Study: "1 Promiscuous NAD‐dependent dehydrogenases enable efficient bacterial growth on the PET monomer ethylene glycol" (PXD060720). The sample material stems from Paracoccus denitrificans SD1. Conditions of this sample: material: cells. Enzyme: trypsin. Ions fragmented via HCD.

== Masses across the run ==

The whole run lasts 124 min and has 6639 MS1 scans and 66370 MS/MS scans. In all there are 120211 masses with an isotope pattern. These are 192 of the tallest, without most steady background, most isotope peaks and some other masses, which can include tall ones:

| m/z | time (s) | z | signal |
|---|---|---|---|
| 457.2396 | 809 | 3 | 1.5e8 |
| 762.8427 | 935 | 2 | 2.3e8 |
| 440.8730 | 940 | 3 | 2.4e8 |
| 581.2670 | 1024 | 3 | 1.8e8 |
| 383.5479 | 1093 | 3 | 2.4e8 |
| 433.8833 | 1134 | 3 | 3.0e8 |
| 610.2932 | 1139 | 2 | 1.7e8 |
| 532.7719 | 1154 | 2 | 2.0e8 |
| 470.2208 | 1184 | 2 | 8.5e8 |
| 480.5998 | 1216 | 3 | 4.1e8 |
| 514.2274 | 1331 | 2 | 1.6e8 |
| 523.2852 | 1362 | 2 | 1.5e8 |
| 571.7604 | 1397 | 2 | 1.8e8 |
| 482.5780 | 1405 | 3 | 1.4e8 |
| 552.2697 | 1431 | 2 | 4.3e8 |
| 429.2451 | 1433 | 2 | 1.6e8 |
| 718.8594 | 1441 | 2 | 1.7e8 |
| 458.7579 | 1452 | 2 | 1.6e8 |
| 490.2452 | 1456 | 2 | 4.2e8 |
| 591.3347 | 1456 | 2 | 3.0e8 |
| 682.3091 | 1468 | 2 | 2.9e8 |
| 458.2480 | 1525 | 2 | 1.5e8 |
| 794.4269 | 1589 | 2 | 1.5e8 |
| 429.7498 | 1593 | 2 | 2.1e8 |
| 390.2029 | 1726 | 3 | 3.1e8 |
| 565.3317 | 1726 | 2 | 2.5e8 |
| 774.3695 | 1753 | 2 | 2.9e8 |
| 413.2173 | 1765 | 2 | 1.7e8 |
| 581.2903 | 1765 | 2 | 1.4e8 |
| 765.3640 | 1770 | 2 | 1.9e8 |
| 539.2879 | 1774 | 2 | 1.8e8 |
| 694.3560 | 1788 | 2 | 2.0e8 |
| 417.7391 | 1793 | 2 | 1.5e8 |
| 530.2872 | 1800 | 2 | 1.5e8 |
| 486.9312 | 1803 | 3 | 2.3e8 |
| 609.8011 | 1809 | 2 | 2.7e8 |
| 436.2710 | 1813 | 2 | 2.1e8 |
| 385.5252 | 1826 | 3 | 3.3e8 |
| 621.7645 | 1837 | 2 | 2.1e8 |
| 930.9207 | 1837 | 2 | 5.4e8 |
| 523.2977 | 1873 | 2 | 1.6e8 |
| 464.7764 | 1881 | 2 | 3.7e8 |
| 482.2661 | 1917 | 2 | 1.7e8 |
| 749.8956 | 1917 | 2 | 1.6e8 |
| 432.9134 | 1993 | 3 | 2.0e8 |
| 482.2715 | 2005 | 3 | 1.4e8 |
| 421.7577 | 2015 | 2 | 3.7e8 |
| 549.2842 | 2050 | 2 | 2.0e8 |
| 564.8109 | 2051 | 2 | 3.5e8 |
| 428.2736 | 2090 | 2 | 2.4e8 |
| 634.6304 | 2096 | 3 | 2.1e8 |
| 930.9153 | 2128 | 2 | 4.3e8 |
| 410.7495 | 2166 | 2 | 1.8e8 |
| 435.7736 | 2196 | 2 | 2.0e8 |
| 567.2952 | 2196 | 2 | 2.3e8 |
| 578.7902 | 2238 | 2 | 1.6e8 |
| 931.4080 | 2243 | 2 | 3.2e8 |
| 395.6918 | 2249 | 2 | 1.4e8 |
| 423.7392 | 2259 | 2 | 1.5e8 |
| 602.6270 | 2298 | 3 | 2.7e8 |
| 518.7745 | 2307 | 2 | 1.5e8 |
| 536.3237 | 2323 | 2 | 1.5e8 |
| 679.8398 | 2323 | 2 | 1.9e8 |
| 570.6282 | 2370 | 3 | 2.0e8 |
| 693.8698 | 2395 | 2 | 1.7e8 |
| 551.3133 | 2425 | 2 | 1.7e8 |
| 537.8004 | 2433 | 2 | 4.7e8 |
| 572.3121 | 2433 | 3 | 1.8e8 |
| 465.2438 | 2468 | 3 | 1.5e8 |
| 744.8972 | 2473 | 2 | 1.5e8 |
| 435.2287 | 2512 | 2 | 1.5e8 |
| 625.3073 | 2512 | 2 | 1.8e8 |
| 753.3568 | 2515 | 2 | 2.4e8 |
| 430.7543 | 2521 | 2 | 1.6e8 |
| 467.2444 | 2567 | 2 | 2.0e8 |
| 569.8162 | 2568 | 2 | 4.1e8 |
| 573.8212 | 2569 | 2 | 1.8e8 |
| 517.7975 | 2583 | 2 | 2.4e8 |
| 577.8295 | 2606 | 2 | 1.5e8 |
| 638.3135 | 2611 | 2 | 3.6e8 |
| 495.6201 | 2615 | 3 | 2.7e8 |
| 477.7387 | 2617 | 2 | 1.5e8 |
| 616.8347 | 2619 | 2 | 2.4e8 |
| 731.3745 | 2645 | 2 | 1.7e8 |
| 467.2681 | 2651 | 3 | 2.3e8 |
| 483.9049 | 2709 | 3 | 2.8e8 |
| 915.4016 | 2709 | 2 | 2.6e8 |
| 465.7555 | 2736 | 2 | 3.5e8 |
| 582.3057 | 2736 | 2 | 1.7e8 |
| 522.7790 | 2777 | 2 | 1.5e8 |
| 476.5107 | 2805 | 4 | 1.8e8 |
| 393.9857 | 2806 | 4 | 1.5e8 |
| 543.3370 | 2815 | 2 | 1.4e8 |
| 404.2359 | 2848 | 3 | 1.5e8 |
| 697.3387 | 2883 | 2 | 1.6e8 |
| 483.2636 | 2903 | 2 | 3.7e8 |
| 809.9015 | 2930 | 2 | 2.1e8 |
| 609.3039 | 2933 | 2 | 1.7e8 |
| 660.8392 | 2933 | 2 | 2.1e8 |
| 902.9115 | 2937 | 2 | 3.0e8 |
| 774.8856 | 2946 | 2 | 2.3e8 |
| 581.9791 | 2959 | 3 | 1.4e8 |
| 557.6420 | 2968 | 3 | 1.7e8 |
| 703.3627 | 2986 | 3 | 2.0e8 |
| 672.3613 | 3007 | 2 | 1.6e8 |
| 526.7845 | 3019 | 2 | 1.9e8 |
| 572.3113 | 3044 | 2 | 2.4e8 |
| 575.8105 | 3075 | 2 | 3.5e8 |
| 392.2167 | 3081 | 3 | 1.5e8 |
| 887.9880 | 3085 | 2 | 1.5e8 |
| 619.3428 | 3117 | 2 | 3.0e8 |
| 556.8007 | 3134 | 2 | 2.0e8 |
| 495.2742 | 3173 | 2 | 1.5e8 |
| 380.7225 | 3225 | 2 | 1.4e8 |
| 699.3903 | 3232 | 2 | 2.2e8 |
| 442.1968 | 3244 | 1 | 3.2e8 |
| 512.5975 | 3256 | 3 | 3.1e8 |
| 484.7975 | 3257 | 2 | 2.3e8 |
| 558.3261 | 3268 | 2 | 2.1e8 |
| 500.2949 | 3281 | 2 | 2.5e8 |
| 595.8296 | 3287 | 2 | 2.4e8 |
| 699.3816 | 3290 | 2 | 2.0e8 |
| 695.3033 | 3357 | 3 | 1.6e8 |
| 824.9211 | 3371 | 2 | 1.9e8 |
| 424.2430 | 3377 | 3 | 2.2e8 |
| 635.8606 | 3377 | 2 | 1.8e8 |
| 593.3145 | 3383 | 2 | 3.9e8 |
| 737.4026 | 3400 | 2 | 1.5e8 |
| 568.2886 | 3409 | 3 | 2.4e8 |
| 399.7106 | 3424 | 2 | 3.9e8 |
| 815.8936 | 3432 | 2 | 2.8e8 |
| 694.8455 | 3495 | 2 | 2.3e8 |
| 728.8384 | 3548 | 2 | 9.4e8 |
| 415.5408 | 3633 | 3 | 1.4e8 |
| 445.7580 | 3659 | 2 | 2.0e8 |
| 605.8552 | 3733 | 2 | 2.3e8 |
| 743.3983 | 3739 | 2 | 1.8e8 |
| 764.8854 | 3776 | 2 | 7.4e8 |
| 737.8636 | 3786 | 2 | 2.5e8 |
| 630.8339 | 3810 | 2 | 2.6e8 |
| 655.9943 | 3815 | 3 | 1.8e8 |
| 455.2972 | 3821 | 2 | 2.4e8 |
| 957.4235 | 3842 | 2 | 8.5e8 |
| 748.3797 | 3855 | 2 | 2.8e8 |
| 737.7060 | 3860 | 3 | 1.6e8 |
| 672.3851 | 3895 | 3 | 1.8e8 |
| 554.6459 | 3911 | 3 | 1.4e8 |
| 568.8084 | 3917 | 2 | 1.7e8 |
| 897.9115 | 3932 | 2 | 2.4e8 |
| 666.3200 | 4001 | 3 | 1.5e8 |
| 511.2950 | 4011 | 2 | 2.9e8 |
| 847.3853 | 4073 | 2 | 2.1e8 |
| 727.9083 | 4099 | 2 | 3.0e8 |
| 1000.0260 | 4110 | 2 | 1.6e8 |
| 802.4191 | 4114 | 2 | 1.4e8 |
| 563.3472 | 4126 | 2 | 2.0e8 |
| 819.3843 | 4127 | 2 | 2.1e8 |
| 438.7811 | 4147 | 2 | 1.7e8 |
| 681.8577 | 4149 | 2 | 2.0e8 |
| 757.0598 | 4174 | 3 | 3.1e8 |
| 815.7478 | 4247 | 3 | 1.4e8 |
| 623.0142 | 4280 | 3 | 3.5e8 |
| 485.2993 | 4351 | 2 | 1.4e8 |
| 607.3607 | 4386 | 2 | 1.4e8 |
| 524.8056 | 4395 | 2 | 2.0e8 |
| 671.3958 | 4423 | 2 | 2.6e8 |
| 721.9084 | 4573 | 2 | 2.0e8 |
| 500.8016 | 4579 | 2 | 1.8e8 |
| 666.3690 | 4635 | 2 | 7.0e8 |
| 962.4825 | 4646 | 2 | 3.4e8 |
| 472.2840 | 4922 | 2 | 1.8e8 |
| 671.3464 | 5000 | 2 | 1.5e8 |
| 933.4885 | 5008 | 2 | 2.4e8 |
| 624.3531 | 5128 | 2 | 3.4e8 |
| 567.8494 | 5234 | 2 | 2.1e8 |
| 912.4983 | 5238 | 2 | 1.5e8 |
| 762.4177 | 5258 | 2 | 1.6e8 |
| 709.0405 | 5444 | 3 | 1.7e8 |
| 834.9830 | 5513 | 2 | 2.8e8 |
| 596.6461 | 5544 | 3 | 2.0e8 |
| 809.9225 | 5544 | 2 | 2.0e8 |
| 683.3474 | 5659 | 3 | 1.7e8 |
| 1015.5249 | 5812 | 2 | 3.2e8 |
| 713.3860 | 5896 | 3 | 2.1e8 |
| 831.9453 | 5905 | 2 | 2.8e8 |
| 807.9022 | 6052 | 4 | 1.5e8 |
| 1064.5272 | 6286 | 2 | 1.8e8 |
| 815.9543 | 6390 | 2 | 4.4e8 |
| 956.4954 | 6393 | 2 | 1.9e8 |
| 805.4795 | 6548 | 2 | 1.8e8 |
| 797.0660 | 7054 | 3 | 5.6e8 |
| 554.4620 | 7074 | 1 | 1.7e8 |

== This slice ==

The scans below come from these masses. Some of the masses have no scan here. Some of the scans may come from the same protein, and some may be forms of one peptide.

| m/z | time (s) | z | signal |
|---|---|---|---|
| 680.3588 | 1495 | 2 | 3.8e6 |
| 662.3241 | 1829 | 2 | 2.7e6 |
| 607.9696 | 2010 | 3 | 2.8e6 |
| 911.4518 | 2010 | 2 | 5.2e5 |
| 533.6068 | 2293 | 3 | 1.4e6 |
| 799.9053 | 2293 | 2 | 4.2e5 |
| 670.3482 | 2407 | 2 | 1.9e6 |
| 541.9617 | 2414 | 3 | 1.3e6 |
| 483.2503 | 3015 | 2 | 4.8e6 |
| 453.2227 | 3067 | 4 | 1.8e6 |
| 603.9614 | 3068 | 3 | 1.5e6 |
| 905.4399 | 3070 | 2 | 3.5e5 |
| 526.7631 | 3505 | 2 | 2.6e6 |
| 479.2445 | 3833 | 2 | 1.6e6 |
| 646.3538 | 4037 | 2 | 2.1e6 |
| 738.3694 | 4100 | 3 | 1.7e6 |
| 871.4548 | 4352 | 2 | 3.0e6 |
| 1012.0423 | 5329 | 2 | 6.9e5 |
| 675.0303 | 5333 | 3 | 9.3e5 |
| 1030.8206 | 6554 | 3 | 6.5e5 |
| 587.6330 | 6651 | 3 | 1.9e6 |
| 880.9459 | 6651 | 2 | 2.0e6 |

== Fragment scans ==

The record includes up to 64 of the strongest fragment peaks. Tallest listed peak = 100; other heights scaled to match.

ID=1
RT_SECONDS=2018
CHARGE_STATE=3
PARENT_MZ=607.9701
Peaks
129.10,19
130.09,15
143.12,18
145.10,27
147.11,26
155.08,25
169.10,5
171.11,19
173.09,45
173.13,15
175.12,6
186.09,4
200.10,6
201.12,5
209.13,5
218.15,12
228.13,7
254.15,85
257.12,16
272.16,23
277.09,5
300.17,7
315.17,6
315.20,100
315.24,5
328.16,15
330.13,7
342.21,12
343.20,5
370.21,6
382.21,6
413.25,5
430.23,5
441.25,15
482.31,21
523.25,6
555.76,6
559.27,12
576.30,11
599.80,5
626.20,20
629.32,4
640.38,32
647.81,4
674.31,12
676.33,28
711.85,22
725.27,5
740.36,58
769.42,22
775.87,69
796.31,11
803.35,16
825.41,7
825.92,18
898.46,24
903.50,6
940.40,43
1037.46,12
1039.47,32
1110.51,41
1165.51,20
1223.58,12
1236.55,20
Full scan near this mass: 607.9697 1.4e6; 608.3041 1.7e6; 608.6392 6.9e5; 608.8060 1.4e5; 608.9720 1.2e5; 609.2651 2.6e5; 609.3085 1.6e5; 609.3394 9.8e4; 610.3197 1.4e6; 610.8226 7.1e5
Putative peptide: ATVAGAGALAVHEDEDPAK, 99%
Source protein: Pyrroline-5-carboxylate reductase (proC, A1B446)
Annotated peaks:
m/z 129.10: y(1)-H2O
m/z 130.09: y(1)-NH3
m/z 143.12: internal VA-CO
m/z 145.10: a(2)
m/z 147.11: y(1)
m/z 155.08: b(2)-H2O
m/z 169.10: internal PA
m/z 171.11: internal VA
m/z 173.09: b(2)
m/z 186.09: internal GAG
m/z 200.10: internal AGA
m/z 201.12: y(2)-NH3
m/z 218.15: y(2)
m/z 228.13: internal VAG
m/z 254.15: b(3)-H2O
m/z 257.12: internal AGAG
m/z 272.16: b(3)
m/z 315.20: y(3)
m/z 343.20: b(4)
m/z 382.21: b(5)-H2O
m/z 430.23: y(4)
m/z 555.76: y(10)^2
m/z 559.27: y(5)
m/z 647.81: y(12)^2
m/z 676.33: y(13)^2
m/z 711.85: y(14)^2
m/z 740.36: y(15)^2
m/z 775.87: y(16)^2
m/z 803.35: y(7)
m/z 825.41: y(17)^2
m/z 940.40: y(8)
m/z 1039.47: y(9)
m/z 1110.51: y(10)
m/z 1223.58: y(11)

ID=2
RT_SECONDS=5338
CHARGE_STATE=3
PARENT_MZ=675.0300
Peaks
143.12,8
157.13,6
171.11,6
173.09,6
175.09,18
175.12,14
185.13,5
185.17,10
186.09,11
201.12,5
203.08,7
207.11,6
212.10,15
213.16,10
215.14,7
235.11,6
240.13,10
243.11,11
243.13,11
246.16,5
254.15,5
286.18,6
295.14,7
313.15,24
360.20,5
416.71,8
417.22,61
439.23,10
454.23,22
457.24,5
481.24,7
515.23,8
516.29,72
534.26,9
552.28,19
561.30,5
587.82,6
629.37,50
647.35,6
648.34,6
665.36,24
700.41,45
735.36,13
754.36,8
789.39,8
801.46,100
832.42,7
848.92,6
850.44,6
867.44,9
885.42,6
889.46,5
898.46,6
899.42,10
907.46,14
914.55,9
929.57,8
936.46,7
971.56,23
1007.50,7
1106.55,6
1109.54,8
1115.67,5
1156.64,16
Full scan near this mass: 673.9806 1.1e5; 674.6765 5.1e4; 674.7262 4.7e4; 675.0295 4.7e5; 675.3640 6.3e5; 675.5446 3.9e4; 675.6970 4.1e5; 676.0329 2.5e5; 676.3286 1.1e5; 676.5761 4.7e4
Putative peptide: AMPNTPAAIGQGITAIVGNAR, 99%
Source protein: Pyrroline-5-carboxylate reductase (proC, A1B446)
Annotated peaks:
m/z 143.12: internal IG-CO
m/z 157.13: internal AI-CO
m/z 171.11: internal IG
m/z 173.09: internal TA
m/z 175.09: a(2)
m/z 175.12: y(1)
m/z 185.13: internal AI
m/z 185.17: internal IV-CO
m/z 186.09: internal GQ
m/z 203.08: b(2)
m/z 212.10: internal PN
m/z 213.16: internal IV
m/z 215.14: internal IT
m/z 240.13: internal PAA
m/z 243.11: internal GQG
m/z 246.16: y(2)
m/z 286.18: internal ITA
m/z 295.14: internal PNT-H2O
m/z 313.15: internal PNT
m/z 360.20: y(3)
m/z 417.22: y(4)
m/z 481.24: internal PNTPA
m/z 515.23: b(5)
m/z 516.29: y(5)
m/z 552.28: internal PNTPAA
m/z 629.37: y(6)
m/z 700.41: y(7)
m/z 754.36: b(8)
m/z 801.46: y(8)
m/z 867.44: b(9)
m/z 914.55: y(9)
m/z 971.56: y(10)
m/z 1109.54: b(12)
m/z 1156.64: y(12)

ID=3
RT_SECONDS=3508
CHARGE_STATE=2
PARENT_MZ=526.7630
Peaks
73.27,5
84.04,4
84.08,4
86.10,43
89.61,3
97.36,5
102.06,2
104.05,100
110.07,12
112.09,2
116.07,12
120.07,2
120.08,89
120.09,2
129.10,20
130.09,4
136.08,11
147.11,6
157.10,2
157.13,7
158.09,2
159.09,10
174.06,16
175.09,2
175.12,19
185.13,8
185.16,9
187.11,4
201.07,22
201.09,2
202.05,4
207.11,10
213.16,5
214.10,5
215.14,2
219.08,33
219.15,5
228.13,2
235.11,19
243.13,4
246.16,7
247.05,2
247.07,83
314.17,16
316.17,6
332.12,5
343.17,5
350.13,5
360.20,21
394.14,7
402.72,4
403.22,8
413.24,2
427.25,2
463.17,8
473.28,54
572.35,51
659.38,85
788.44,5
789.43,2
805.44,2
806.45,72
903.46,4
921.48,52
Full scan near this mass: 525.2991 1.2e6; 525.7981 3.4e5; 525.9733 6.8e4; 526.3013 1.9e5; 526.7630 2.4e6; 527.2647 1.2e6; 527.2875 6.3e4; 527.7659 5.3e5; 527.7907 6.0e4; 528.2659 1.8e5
Putative peptide: MDFSVLNAR, 99%
Source protein: Pyrroline-5-carboxylate reductase (proC, A1B446)
Annotated peaks:
m/z 86.10: imm. L/I
m/z 104.05: imm. M
m/z 112.09: imm. R-NH3
m/z 120.08: imm. F
m/z 158.09: y(1)-NH3
m/z 175.12: y(1)
m/z 185.16: internal VL-CO
m/z 187.11: internal SV
m/z 207.11: internal FS-CO
m/z 213.16: internal VL
m/z 219.08: a(2)
m/z 228.13: internal LN
m/z 235.11: internal FS
m/z 246.16: y(2)
m/z 247.07: b(2)
m/z 332.12: internal DFS-H2O
m/z 343.17: y(3)-NH3
m/z 350.13: internal DFS
m/z 360.20: y(3)
m/z 394.14: b(3)
m/z 463.17: b(4)-H2O
m/z 473.28: y(4)
m/z 572.35: y(5)
m/z 659.38: y(6)
m/z 788.44: y(7)-H2O
m/z 789.43: y(7)-NH3
m/z 806.45: y(7)
m/z 903.46: y(8)-H2O
m/z 921.48: y(8)

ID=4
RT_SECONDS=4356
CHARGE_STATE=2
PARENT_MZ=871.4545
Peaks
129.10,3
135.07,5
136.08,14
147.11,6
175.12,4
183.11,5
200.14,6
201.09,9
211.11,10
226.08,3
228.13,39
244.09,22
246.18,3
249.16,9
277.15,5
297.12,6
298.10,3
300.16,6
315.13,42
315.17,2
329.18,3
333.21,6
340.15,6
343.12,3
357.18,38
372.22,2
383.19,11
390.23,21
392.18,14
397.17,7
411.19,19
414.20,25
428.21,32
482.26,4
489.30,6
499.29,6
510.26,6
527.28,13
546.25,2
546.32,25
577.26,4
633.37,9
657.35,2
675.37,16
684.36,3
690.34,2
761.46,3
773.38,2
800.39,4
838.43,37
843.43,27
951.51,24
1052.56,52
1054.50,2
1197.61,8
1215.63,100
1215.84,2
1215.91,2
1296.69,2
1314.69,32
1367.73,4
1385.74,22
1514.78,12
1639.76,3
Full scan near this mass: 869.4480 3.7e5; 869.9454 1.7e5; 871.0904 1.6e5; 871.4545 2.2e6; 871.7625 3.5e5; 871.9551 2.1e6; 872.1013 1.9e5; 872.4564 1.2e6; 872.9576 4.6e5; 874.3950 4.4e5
Putative peptide: no peptide assigned

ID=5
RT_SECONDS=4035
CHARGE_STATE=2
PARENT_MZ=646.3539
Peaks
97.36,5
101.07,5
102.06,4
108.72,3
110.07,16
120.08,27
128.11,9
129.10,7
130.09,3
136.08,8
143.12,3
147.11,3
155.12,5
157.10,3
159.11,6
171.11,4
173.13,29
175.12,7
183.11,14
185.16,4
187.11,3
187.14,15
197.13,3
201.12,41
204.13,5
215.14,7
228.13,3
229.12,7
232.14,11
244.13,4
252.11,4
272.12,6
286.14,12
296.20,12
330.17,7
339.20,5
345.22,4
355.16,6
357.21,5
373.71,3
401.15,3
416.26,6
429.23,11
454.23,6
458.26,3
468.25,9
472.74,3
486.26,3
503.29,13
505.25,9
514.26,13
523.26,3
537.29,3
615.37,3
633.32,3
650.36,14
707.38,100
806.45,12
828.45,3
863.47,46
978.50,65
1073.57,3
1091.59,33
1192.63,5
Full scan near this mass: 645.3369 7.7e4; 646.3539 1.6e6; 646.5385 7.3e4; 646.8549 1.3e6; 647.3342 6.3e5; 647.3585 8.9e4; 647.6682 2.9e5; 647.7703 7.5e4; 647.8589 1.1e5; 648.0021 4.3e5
Putative peptide: VTIDGVGFSAIGR, 99%
Source protein: Monooxygenase, FAD-binding protein (Pden_0171, A1AYE3)
Annotated peaks:
m/z 120.08: imm. F
m/z 129.10: internal GV-CO
m/z 143.12: internal IG-CO
m/z 157.10: internal GV
m/z 171.11: internal IG
m/z 173.13: a(2)
m/z 175.12: y(1)
m/z 183.11: b(2)-H2O
m/z 187.14: internal TI-CO
m/z 197.13: internal TI-H2O
m/z 201.12: b(2)
m/z 215.14: internal TI
m/z 229.12: internal ID
m/z 232.14: y(2)
m/z 272.12: internal DGV
m/z 286.14: internal IDG
m/z 296.20: b(3)-H2O
m/z 330.17: internal TID
m/z 345.22: y(3)
m/z 416.26: y(4)
m/z 458.26: a(5)
m/z 468.25: b(5)-H2O
m/z 486.26: b(5)
m/z 503.29: y(5)
m/z 537.29: y(11)-H2O^2
m/z 650.36: y(6)
m/z 707.38: y(7)
m/z 806.45: y(8)
m/z 863.47: y(9)
m/z 978.50: y(10)
m/z 1073.57: y(11)-H2O
m/z 1091.59: y(11)
m/z 1192.63: y(12)

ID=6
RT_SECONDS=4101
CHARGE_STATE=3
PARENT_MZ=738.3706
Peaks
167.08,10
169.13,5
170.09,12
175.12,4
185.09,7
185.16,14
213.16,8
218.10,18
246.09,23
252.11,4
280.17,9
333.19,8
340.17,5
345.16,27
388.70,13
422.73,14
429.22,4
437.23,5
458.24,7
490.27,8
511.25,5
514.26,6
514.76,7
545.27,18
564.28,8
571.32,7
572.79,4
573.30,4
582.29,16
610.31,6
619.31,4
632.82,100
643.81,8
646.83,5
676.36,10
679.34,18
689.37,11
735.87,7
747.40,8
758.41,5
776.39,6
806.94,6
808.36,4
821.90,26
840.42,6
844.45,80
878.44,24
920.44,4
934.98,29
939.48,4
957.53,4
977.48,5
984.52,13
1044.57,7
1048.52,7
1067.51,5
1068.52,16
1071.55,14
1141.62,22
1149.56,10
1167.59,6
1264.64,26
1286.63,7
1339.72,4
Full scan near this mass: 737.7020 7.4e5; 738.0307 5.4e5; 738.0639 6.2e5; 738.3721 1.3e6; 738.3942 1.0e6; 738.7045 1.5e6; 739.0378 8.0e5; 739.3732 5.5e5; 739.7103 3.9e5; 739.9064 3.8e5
Putative peptide: NMVLIGDALHTAHYSIGSGTR, 90%
Source protein: Monooxygenase, FAD-binding protein (Pden_0171, A1AYE3)
Annotated peaks:
m/z 175.12: y(1)
m/z 218.10: a(2)
m/z 246.09: b(2)
m/z 333.19: y(3)
m/z 345.16: b(3)
m/z 458.24: b(4)
m/z 573.30: y(6)-NH3
m/z 610.31: b(12)-NH3^2
m/z 643.81: y(12)^2
m/z 735.87: y(14)^2
m/z 821.90: y(16)^2
m/z 840.42: y(8)
m/z 878.44: y(17)^2
m/z 934.98: y(18)^2
m/z 977.48: y(9)
m/z 984.52: y(19)^2
m/z 1048.52: y(10)
m/z 1149.56: y(11)
m/z 1286.63: y(12)
Probably mixed in: APGQLDPPPPTPSLPASLETAR, charge 3, m/z 738.06; its peaks: b(6) 582.29, y(6) 676.36, b(7) 679.34, y(7) 747.40, b(8) 776.39, y(8) 844.45, y(9) 957.53, y(10) 1044.57, b(11) 1071.55, y(11) 1141.62, y(13) 1339.72

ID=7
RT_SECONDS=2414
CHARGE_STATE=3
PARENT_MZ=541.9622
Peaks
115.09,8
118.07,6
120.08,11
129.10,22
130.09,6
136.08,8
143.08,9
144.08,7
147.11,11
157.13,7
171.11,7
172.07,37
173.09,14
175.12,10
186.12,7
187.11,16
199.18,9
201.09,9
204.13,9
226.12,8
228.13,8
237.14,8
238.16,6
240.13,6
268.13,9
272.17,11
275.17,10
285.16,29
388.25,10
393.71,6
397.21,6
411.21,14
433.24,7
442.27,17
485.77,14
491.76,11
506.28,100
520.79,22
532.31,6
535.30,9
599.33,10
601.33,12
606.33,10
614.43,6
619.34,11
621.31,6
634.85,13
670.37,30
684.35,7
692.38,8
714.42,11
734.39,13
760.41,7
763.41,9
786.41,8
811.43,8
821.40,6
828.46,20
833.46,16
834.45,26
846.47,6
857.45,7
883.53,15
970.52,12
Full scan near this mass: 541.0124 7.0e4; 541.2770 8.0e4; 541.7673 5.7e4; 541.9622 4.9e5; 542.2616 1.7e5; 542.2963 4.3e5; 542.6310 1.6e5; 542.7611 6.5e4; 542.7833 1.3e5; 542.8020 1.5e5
Putative peptide: NGLAAGAVHVIDPHPR, 99%
Source protein: Pyrroline-5-carboxylate reductase (proC, A1B446)
Annotated peaks:
m/z 115.09: internal AA-CO
m/z 143.08: internal AA
m/z 144.08: a(2)
m/z 171.11: internal GL
m/z 172.07: b(2)
m/z 175.12: y(1)
m/z 228.13: internal GAV
m/z 237.14: internal VH
m/z 268.13: b(3)-NH3
m/z 272.17: y(2)
m/z 285.16: b(3)
m/z 485.77: y(8)^2
m/z 506.28: y(4)
m/z 535.30: y(9)^2
m/z 599.33: y(11)^2
m/z 621.31: y(5)
m/z 634.85: y(12)^2
m/z 670.37: y(13)^2
m/z 734.39: y(6)
m/z 833.46: y(7)
m/z 970.52: y(8)

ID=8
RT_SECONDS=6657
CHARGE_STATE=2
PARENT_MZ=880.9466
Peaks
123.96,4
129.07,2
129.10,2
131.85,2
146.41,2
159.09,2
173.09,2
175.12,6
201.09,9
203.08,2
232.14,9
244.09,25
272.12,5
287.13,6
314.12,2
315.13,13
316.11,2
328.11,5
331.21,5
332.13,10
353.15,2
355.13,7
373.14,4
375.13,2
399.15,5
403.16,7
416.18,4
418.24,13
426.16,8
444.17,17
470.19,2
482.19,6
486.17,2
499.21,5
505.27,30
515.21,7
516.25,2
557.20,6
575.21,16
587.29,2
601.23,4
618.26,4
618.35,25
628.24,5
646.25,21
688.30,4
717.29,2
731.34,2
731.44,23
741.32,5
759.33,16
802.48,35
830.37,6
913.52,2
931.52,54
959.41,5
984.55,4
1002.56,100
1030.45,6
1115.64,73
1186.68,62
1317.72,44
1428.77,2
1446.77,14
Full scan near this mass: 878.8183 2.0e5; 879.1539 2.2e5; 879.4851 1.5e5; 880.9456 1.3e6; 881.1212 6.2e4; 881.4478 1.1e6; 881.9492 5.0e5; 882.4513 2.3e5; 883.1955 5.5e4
Putative peptide: AGDAEMALAEALLSSVGR, 99%
Source protein: Pyrroline-5-carboxylate reductase (proC, A1B446)
Annotated peaks:
m/z 129.07: b(2)
m/z 173.09: internal AE-CO
m/z 175.12: y(1)
m/z 201.09: internal AE
m/z 203.08: internal MA
m/z 232.14: y(2)
m/z 244.09: b(3)
m/z 272.12: internal AEA
m/z 287.13: a(4)
m/z 314.12: internal AEM-H2O
m/z 315.13: b(4)
m/z 316.11: internal DAE
m/z 331.21: y(3)
m/z 332.13: internal AEM
m/z 373.14: internal GDAE
m/z 403.16: internal AEMA
m/z 416.18: a(5)
m/z 418.24: y(4)
m/z 426.16: b(5)-H2O
m/z 444.17: b(5)
m/z 505.27: y(5)
m/z 557.20: b(6)-H2O
m/z 575.21: b(6)
m/z 618.26: a(7)
m/z 618.35: y(6)
m/z 628.24: b(7)-H2O
m/z 646.25: b(7)
m/z 731.34: a(8)
m/z 731.44: y(7)
m/z 741.32: b(8)-H2O
m/z 759.33: b(8)
m/z 802.48: y(8)
m/z 830.37: b(9)
m/z 931.52: y(9)
m/z 959.41: b(10)
m/z 984.55: y(10)-H2O
m/z 1002.56: y(10)
m/z 1030.45: b(11)
m/z 1115.64: y(11)
m/z 1186.68: y(12)
m/z 1317.72: y(13)
m/z 1446.77: y(14)

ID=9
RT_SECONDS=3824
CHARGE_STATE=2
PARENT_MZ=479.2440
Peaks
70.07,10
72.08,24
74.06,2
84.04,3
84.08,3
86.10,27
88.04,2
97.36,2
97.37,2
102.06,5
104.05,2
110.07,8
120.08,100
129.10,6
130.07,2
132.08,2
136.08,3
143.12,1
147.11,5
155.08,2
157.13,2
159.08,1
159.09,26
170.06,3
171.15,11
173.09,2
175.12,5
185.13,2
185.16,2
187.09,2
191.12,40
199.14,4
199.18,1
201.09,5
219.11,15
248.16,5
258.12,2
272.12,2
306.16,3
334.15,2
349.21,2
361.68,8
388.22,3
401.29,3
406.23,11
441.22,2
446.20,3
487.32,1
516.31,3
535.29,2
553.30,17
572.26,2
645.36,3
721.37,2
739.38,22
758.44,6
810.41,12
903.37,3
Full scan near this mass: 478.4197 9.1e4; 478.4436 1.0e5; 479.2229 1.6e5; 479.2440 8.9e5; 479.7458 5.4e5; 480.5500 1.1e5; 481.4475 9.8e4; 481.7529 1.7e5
Putative peptide: FAWFGTTK, 99%
Source protein: Monooxygenase, FAD-binding protein (Pden_0171, A1AYE3)
Annotated peaks:
m/z 74.06: imm. T
m/z 84.08: imm. K-NH3
m/z 120.08: imm. F
m/z 129.10: y(1)-H2O
m/z 147.11: y(1)
m/z 159.08: internal GT
m/z 159.09: imm. W
m/z 191.12: a(2)
m/z 219.11: b(2)
m/z 248.16: y(2)
m/z 258.12: internal AW
m/z 306.16: internal WF-CO
m/z 334.15: internal WF
m/z 349.21: y(3)
m/z 361.68: y(6)-NH3^2
m/z 388.22: y(4)-H2O
m/z 406.23: y(4)
m/z 535.29: y(5)-H2O
m/z 553.30: y(5)
m/z 721.37: y(6)-H2O
m/z 739.38: y(6)
m/z 810.41: y(7)

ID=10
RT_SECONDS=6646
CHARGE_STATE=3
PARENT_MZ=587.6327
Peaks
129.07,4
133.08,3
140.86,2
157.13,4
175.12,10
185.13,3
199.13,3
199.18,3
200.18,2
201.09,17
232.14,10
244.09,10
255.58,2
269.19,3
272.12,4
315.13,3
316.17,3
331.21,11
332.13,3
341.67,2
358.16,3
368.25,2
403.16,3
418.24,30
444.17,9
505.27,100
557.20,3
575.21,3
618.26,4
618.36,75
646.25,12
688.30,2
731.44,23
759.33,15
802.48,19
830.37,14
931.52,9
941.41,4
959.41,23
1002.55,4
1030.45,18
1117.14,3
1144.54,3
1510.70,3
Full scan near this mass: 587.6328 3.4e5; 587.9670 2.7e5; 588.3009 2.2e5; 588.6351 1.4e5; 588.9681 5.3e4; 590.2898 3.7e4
The same neutral mass as scan 8, at another charge and at about the same time. The peaks in common include that scan's y(3), y(4), y(5), y(6), y(7), y(8), y(9) and y(10).
Putative peptide: AGDAEMALAEALLSSVGR, 99%
Source protein: Pyrroline-5-carboxylate reductase (proC, A1B446)
Annotated peaks:
m/z 129.07: b(2)
m/z 157.13: internal AL-CO
m/z 175.12: y(1)
m/z 185.13: internal AL
m/z 201.09: internal AE
m/z 232.14: y(2)
m/z 244.09: b(3)
m/z 272.12: internal AEA
m/z 315.13: b(4)
m/z 316.17: internal MAL
m/z 331.21: y(3)
m/z 332.13: internal AEM
m/z 403.16: internal AEMA
m/z 418.24: y(4)
m/z 444.17: b(5)
m/z 505.27: y(5)
m/z 557.20: b(6)-H2O
m/z 575.21: b(6)
m/z 618.36: y(6)
m/z 646.25: b(7)
m/z 731.44: y(7)
m/z 759.33: b(8)
m/z 802.48: y(8)
m/z 830.37: b(9)
m/z 931.52: y(9)
m/z 941.41: b(10)-H2O
m/z 959.41: b(10)
m/z 1002.55: y(10)
m/z 1030.45: b(11)

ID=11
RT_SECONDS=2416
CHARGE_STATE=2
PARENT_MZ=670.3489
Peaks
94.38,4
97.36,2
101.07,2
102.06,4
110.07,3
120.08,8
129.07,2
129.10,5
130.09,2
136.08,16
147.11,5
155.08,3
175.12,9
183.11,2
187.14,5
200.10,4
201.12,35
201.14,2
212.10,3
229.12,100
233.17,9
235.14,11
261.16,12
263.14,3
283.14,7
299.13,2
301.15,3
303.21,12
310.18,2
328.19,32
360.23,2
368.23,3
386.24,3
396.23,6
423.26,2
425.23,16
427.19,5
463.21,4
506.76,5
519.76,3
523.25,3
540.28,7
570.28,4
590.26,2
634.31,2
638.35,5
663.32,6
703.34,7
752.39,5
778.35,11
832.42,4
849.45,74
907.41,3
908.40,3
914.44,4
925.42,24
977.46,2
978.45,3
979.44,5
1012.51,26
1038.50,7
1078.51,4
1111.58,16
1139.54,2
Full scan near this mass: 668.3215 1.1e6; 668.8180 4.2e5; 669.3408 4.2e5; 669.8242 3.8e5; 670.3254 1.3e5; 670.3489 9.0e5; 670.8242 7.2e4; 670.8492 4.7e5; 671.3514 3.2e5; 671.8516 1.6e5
Putative peptide: VEVYPNSQLYK, 99%
Source protein: TRAP dicarboxylate transporter, DctP subunit (Pden_4122, A1B9J2)
Annotated peaks:
m/z 101.07: imm. Q
m/z 102.06: imm. E
m/z 129.10: y(1)-H2O
m/z 130.09: y(1)-NH3
m/z 136.08: imm. Y
m/z 147.11: y(1)
m/z 201.12: a(2)
m/z 212.10: internal PN
m/z 229.12: b(2)
m/z 235.14: internal VY-CO
m/z 263.14: internal VY
m/z 299.13: internal PNS
m/z 310.18: y(2)
m/z 328.19: b(3)
m/z 423.26: y(3)
m/z 425.23: y(7)^2
m/z 427.19: internal PNSQ
m/z 506.76: y(8)^2
m/z 540.28: internal PNSQL
m/z 638.35: y(5)
m/z 703.34: internal PNSQLY
m/z 752.39: y(6)
m/z 832.42: y(7)-NH3
m/z 849.45: y(7)
m/z 1012.51: y(8)
m/z 1111.58: y(9)

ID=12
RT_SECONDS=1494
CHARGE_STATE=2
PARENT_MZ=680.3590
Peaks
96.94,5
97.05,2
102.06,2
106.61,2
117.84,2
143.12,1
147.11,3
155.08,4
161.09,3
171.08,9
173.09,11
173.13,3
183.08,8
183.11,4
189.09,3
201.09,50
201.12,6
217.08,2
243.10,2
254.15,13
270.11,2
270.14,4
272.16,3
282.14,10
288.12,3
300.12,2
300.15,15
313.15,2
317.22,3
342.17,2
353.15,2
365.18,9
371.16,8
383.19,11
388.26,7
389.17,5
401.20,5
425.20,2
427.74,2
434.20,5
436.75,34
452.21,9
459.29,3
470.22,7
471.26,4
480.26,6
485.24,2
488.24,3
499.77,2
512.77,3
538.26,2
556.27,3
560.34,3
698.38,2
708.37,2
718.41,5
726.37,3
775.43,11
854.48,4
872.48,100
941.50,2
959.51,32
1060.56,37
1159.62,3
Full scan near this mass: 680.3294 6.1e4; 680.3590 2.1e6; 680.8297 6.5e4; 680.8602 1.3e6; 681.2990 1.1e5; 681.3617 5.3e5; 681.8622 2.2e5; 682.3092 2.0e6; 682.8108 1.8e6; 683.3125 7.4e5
Putative peptide: EAVTSPGGTTAAGLK, 99%
Source protein: Pyrroline-5-carboxylate reductase (proC, A1B446)
Annotated peaks:
m/z 102.06: a(1)
m/z 147.11: y(1)
m/z 155.08: internal PG
m/z 161.09: internal TS-CO
m/z 171.08: internal TS-H2O
m/z 173.09: a(2)
m/z 173.13: internal VT-CO
m/z 183.08: b(2)-H2O
m/z 183.11: internal VT-H2O
m/z 189.09: internal TS
m/z 201.09: b(2)
m/z 201.12: internal VT
m/z 272.16: a(3)
m/z 282.14: b(3)-H2O
m/z 300.15: b(3)
m/z 313.15: internal PGGT
m/z 317.22: y(3)
m/z 383.19: b(4)-H2O
m/z 388.26: y(4)
m/z 401.20: b(4)
m/z 427.74: y(10)-H2O^2
m/z 436.75: y(10)^2
m/z 459.29: y(5)
m/z 470.22: b(5)-H2O
m/z 471.26: y(11)-H2O^2
m/z 480.26: y(11)^2
m/z 485.24: internal PGGTTA
m/z 488.24: b(5)
m/z 560.34: y(6)
m/z 718.41: y(8)
m/z 775.43: y(9)
m/z 854.48: y(10)-H2O
m/z 872.48: y(10)
m/z 941.50: y(11)-H2O
m/z 959.51: y(11)
m/z 1060.56: y(12)
m/z 1159.62: y(13)

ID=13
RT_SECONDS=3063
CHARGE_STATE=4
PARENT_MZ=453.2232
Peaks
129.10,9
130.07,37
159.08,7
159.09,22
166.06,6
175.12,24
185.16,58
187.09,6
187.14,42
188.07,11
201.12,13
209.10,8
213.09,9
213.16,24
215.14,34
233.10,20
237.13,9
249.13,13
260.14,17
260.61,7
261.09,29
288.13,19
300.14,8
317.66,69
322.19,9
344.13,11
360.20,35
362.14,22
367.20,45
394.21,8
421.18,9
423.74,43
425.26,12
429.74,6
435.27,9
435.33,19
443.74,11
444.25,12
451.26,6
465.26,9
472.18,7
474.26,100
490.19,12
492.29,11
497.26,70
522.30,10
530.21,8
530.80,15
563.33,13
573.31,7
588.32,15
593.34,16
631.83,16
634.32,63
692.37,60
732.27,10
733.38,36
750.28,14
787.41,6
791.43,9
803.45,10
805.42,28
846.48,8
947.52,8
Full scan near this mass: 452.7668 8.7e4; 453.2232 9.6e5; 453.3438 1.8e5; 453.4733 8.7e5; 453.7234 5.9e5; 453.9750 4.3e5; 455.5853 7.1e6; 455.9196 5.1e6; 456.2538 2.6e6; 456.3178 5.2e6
Putative peptide: METWSDITLVHHGQR, 99%
Source protein: Monooxygenase, FAD-binding protein (Pden_0171, A1AYE3)
Annotated peaks:
m/z 159.09: imm. W
m/z 175.12: y(1)
m/z 185.16: internal LV-CO
m/z 187.14: internal IT-CO
m/z 213.16: internal LV
m/z 215.14: internal IT
m/z 233.10: a(2)
m/z 237.13: internal VH
m/z 249.13: y(4)^2
m/z 260.14: internal TW-CO
m/z 261.09: b(2)
m/z 288.13: internal TW
m/z 317.66: y(5)^2
m/z 344.13: b(3)-H2O
m/z 360.20: y(3)
m/z 362.14: b(3)
m/z 367.20: y(6)^2
m/z 423.74: y(7)^2
m/z 451.26: internal TLVH
m/z 465.26: y(8)-H2O^2
m/z 474.26: y(8)^2
m/z 490.19: internal TWSD
m/z 497.26: y(4)
m/z 530.21: b(4)-H2O
m/z 530.80: y(9)^2
m/z 588.32: y(10)^2
m/z 631.83: y(11)^2
m/z 634.32: y(5)
m/z 732.27: b(6)-H2O
m/z 733.38: y(6)
m/z 750.28: b(6)
m/z 947.52: y(8)

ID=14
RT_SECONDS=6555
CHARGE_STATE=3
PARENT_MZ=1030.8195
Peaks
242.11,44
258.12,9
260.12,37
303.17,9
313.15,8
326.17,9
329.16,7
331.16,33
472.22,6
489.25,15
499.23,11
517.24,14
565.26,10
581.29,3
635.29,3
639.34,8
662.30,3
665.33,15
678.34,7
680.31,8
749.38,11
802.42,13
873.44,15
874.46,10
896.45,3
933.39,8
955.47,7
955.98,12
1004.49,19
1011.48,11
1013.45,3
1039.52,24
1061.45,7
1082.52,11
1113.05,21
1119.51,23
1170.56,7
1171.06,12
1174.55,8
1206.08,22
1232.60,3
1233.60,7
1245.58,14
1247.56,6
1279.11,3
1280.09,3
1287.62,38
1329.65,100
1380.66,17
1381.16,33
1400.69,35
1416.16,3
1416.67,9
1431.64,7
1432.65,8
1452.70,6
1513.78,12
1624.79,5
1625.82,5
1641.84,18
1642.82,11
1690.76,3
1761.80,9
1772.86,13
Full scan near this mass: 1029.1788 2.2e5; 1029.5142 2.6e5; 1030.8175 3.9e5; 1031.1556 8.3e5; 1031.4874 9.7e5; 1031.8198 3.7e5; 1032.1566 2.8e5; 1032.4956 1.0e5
Putative peptide: TSAAWYADFPAHMQLAPLDMAYSYITR, 99%
Source protein: Monooxygenase, FAD-binding protein (Pden_0171, A1AYE3)
Annotated peaks:
m/z 242.11: b(3)-H2O
m/z 258.12: internal AW
m/z 260.12: b(3)
m/z 303.17: a(4)
m/z 313.15: b(4)-H2O
m/z 326.17: internal PLD
m/z 329.16: internal AAW
m/z 331.16: b(4)
m/z 489.25: a(5)
m/z 499.23: b(5)-H2O
m/z 517.24: b(5)
m/z 565.26: internal PAHMQ
m/z 639.34: y(5)
m/z 662.30: b(6)-H2O
m/z 665.33: y(11)^2
m/z 678.34: internal PAHMQL
m/z 680.31: b(6)
m/z 802.42: y(6)
m/z 873.44: y(7)
m/z 955.47: y(16)^2
m/z 1004.49: y(8)
m/z 1013.45: b(9)
m/z 1039.52: y(18)^2
m/z 1113.05: y(19)^2
m/z 1119.51: y(9)
m/z 1170.56: y(20)^2
m/z 1171.06: y(20)^2 iso1
m/z 1206.08: y(21)^2
m/z 1232.60: y(10)
m/z 1279.11: y(22)-NH3^2
m/z 1287.62: y(22)^2
m/z 1329.65: y(11)
m/z 1380.66: y(23)^2
m/z 1381.16: y(23)^2 iso1
m/z 1400.69: y(12)
m/z 1416.16: y(24)^2
m/z 1416.67: y(24)^2 iso1
m/z 1513.78: y(13)
m/z 1624.79: y(14)-NH3
m/z 1641.84: y(14)
m/z 1690.76: b(15)
m/z 1761.80: b(16)
m/z 1772.86: y(15)

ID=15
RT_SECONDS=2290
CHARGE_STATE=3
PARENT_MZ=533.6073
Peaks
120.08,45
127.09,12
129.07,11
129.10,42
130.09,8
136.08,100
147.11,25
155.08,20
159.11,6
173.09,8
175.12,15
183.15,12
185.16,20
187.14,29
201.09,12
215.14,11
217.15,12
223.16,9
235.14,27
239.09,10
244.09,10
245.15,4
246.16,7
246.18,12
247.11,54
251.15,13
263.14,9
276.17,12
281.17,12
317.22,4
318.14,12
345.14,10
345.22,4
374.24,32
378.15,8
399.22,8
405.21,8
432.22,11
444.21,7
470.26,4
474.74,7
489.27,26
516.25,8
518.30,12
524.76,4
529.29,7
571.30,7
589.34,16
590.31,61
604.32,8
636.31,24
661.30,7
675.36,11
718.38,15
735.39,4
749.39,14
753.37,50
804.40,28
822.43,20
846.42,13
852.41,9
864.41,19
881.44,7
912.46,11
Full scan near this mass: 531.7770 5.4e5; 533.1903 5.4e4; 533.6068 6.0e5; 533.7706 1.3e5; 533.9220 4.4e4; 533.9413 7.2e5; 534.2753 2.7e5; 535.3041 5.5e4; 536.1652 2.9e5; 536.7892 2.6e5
Putative peptide: FKELAEQYTDGAVK, 99%
Source protein: TRAP dicarboxylate transporter, DctP subunit (Pden_4122, A1B9J2)
Annotated peaks:
m/z 120.08: imm. F
m/z 129.07: internal GA
m/z 129.10: y(1)-H2O
m/z 130.09: y(1)-NH3
m/z 136.08: imm. Y
m/z 147.11: y(1)
m/z 159.11: y(3)^2
m/z 173.09: internal AE-CO
m/z 201.09: internal AE
m/z 244.09: internal DGA
m/z 246.18: y(2)
m/z 276.17: b(2)
m/z 317.22: y(3)
m/z 345.14: internal TDGA
m/z 374.24: y(4)
m/z 405.21: b(3)
m/z 432.22: y(8)-H2O^2
m/z 489.27: y(5)
m/z 518.30: b(4)
m/z 589.34: b(5)
m/z 590.31: y(6)
m/z 718.38: b(6)
m/z 753.37: y(7)
m/z 864.41: y(8)-NH3
m/z 881.44: y(8)

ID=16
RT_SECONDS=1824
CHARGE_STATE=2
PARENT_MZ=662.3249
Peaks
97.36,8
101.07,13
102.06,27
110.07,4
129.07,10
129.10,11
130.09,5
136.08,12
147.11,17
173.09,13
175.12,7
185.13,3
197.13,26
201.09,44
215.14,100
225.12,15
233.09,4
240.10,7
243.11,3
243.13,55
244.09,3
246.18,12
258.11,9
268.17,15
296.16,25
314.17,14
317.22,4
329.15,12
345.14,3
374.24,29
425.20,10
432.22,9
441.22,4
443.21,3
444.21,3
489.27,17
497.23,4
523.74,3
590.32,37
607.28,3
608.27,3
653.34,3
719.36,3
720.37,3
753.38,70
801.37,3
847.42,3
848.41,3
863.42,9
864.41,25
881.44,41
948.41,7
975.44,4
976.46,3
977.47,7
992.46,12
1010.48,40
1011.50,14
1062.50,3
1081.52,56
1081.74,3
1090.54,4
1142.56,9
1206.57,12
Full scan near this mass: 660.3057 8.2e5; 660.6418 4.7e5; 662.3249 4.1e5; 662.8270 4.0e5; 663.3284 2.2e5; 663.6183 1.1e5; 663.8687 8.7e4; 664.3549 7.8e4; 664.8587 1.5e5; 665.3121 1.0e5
Relative to scan 15, this peptide measures about 275.16 Da lighter. The peaks in common include scan 15's y(1), y(2), y(3), y(4), y(5), y(6), y(7) and y(8). Moved by the same mass: scan 15's b(4) to 243.13 (b(2) here), b(5) to 314.17 (b(3) here), b(6) to 443.21 (b(4) here).
Putative peptide: ELAEQYTDGAVK, 99%
Source protein: TRAP dicarboxylate transporter, DctP subunit (Pden_4122, A1B9J2)
Annotated peaks:
m/z 101.07: imm. Q
m/z 102.06: a(1)
m/z 129.07: internal GA
m/z 129.10: y(1)-H2O
m/z 130.09: y(1)-NH3
m/z 136.08: imm. Y
m/z 147.11: y(1)
m/z 173.09: internal AE-CO
m/z 185.13: internal LA
m/z 201.09: internal AE
m/z 215.14: a(2)
m/z 225.12: b(2)-H2O
m/z 240.10: internal EQ-H2O
m/z 243.13: b(2)
m/z 244.09: internal DGA
m/z 246.18: y(2)
m/z 258.11: internal EQ
m/z 296.16: b(3)-H2O
m/z 314.17: b(3)
m/z 317.22: y(3)
m/z 329.15: internal AEQ
m/z 345.14: internal TDGA
m/z 374.24: y(4)
m/z 425.20: b(4)-H2O
m/z 432.22: y(8)-H2O^2
m/z 441.22: y(8)^2
m/z 443.21: b(4)
m/z 489.27: y(5)
m/z 497.23: y(9)-NH3^2
m/z 590.32: y(6)
m/z 753.38: y(7)
m/z 863.42: y(8)-H2O
m/z 864.41: y(8)-NH3
m/z 881.44: y(8)
m/z 992.46: y(9)-H2O
m/z 1010.48: y(9)
m/z 1081.52: y(10)

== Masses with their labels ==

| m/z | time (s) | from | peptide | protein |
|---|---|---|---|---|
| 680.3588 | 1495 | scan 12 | EAVTSPGGTTAAGLK | proC |
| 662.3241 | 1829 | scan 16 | ELAEQYTDGAVK | TRAP dicarboxylate transporter, DctP subunit (A1B9J2) |
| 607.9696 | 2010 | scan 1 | ATVAGAGALAVHEDEDPAK | proC |
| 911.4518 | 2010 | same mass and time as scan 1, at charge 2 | ATVAGAGALAVHEDEDPAK | proC |
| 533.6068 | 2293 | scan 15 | FKELAEQYTDGAVK | TRAP dicarboxylate transporter, DctP subunit (A1B9J2) |
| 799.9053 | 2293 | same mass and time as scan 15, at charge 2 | FKELAEQYTDGAVK | TRAP dicarboxylate transporter, DctP subunit (A1B9J2) |
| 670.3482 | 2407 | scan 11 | VEVYPNSQLYK | TRAP dicarboxylate transporter, DctP subunit (A1B9J2) |
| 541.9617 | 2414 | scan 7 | NGLAAGAVHVIDPHPR | proC |
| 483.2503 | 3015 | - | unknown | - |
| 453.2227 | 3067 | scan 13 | METWSDITLVHHGQR | Monooxygenase, FAD-binding protein (A1AYE3) |
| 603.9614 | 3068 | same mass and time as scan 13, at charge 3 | METWSDITLVHHGQR | Monooxygenase, FAD-binding protein (A1AYE3) |
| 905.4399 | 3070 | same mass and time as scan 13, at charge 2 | METWSDITLVHHGQR | Monooxygenase, FAD-binding protein (A1AYE3) |
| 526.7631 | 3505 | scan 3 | MDFSVLNAR | proC |
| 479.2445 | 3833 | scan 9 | FAWFGTTK | Monooxygenase, FAD-binding protein (A1AYE3) |
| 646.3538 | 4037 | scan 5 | VTIDGVGFSAIGR | Monooxygenase, FAD-binding protein (A1AYE3) |
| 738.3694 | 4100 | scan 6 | NMVLIGDALHTAHYSIGSGTR | Monooxygenase, FAD-binding protein (A1AYE3) |
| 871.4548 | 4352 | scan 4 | unknown | - |
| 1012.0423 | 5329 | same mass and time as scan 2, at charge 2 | AMPNTPAAIGQGITAIVGNAR | proC |
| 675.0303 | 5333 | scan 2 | AMPNTPAAIGQGITAIVGNAR | proC |
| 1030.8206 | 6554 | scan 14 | TSAAWYADFPAHMQLAPLDMAYSYITR | Monooxygenase, FAD-binding protein (A1AYE3) |
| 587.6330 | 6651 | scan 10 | AGDAEMALAEALLSSVGR | proC |
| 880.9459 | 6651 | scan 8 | AGDAEMALAEALLSSVGR | proC |

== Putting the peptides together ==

- Scans 1, 2, 3, 7, 8, 10 and 12: 6 peptides of Pyrroline-5-carboxylate reductase (proC, A1B446). These scans cover residues 1-9, 30-45, 114-152, 203-221 and 224-238 of its 267 residues.
- Scans 5, 6, 9, 13 and 14: 5 peptides of Monooxygenase, FAD-binding protein (Pden_0171, A1AYE3). These scans cover residues 70-97, 162-169, 261-281 and 325-351 of its 381 residues.
- Scans 11, 15 and 16: 3 peptides of TRAP dicarboxylate transporter, DctP subunit (Pden_4122, A1B9J2). These scans cover residues 51-75 of its 335 residues.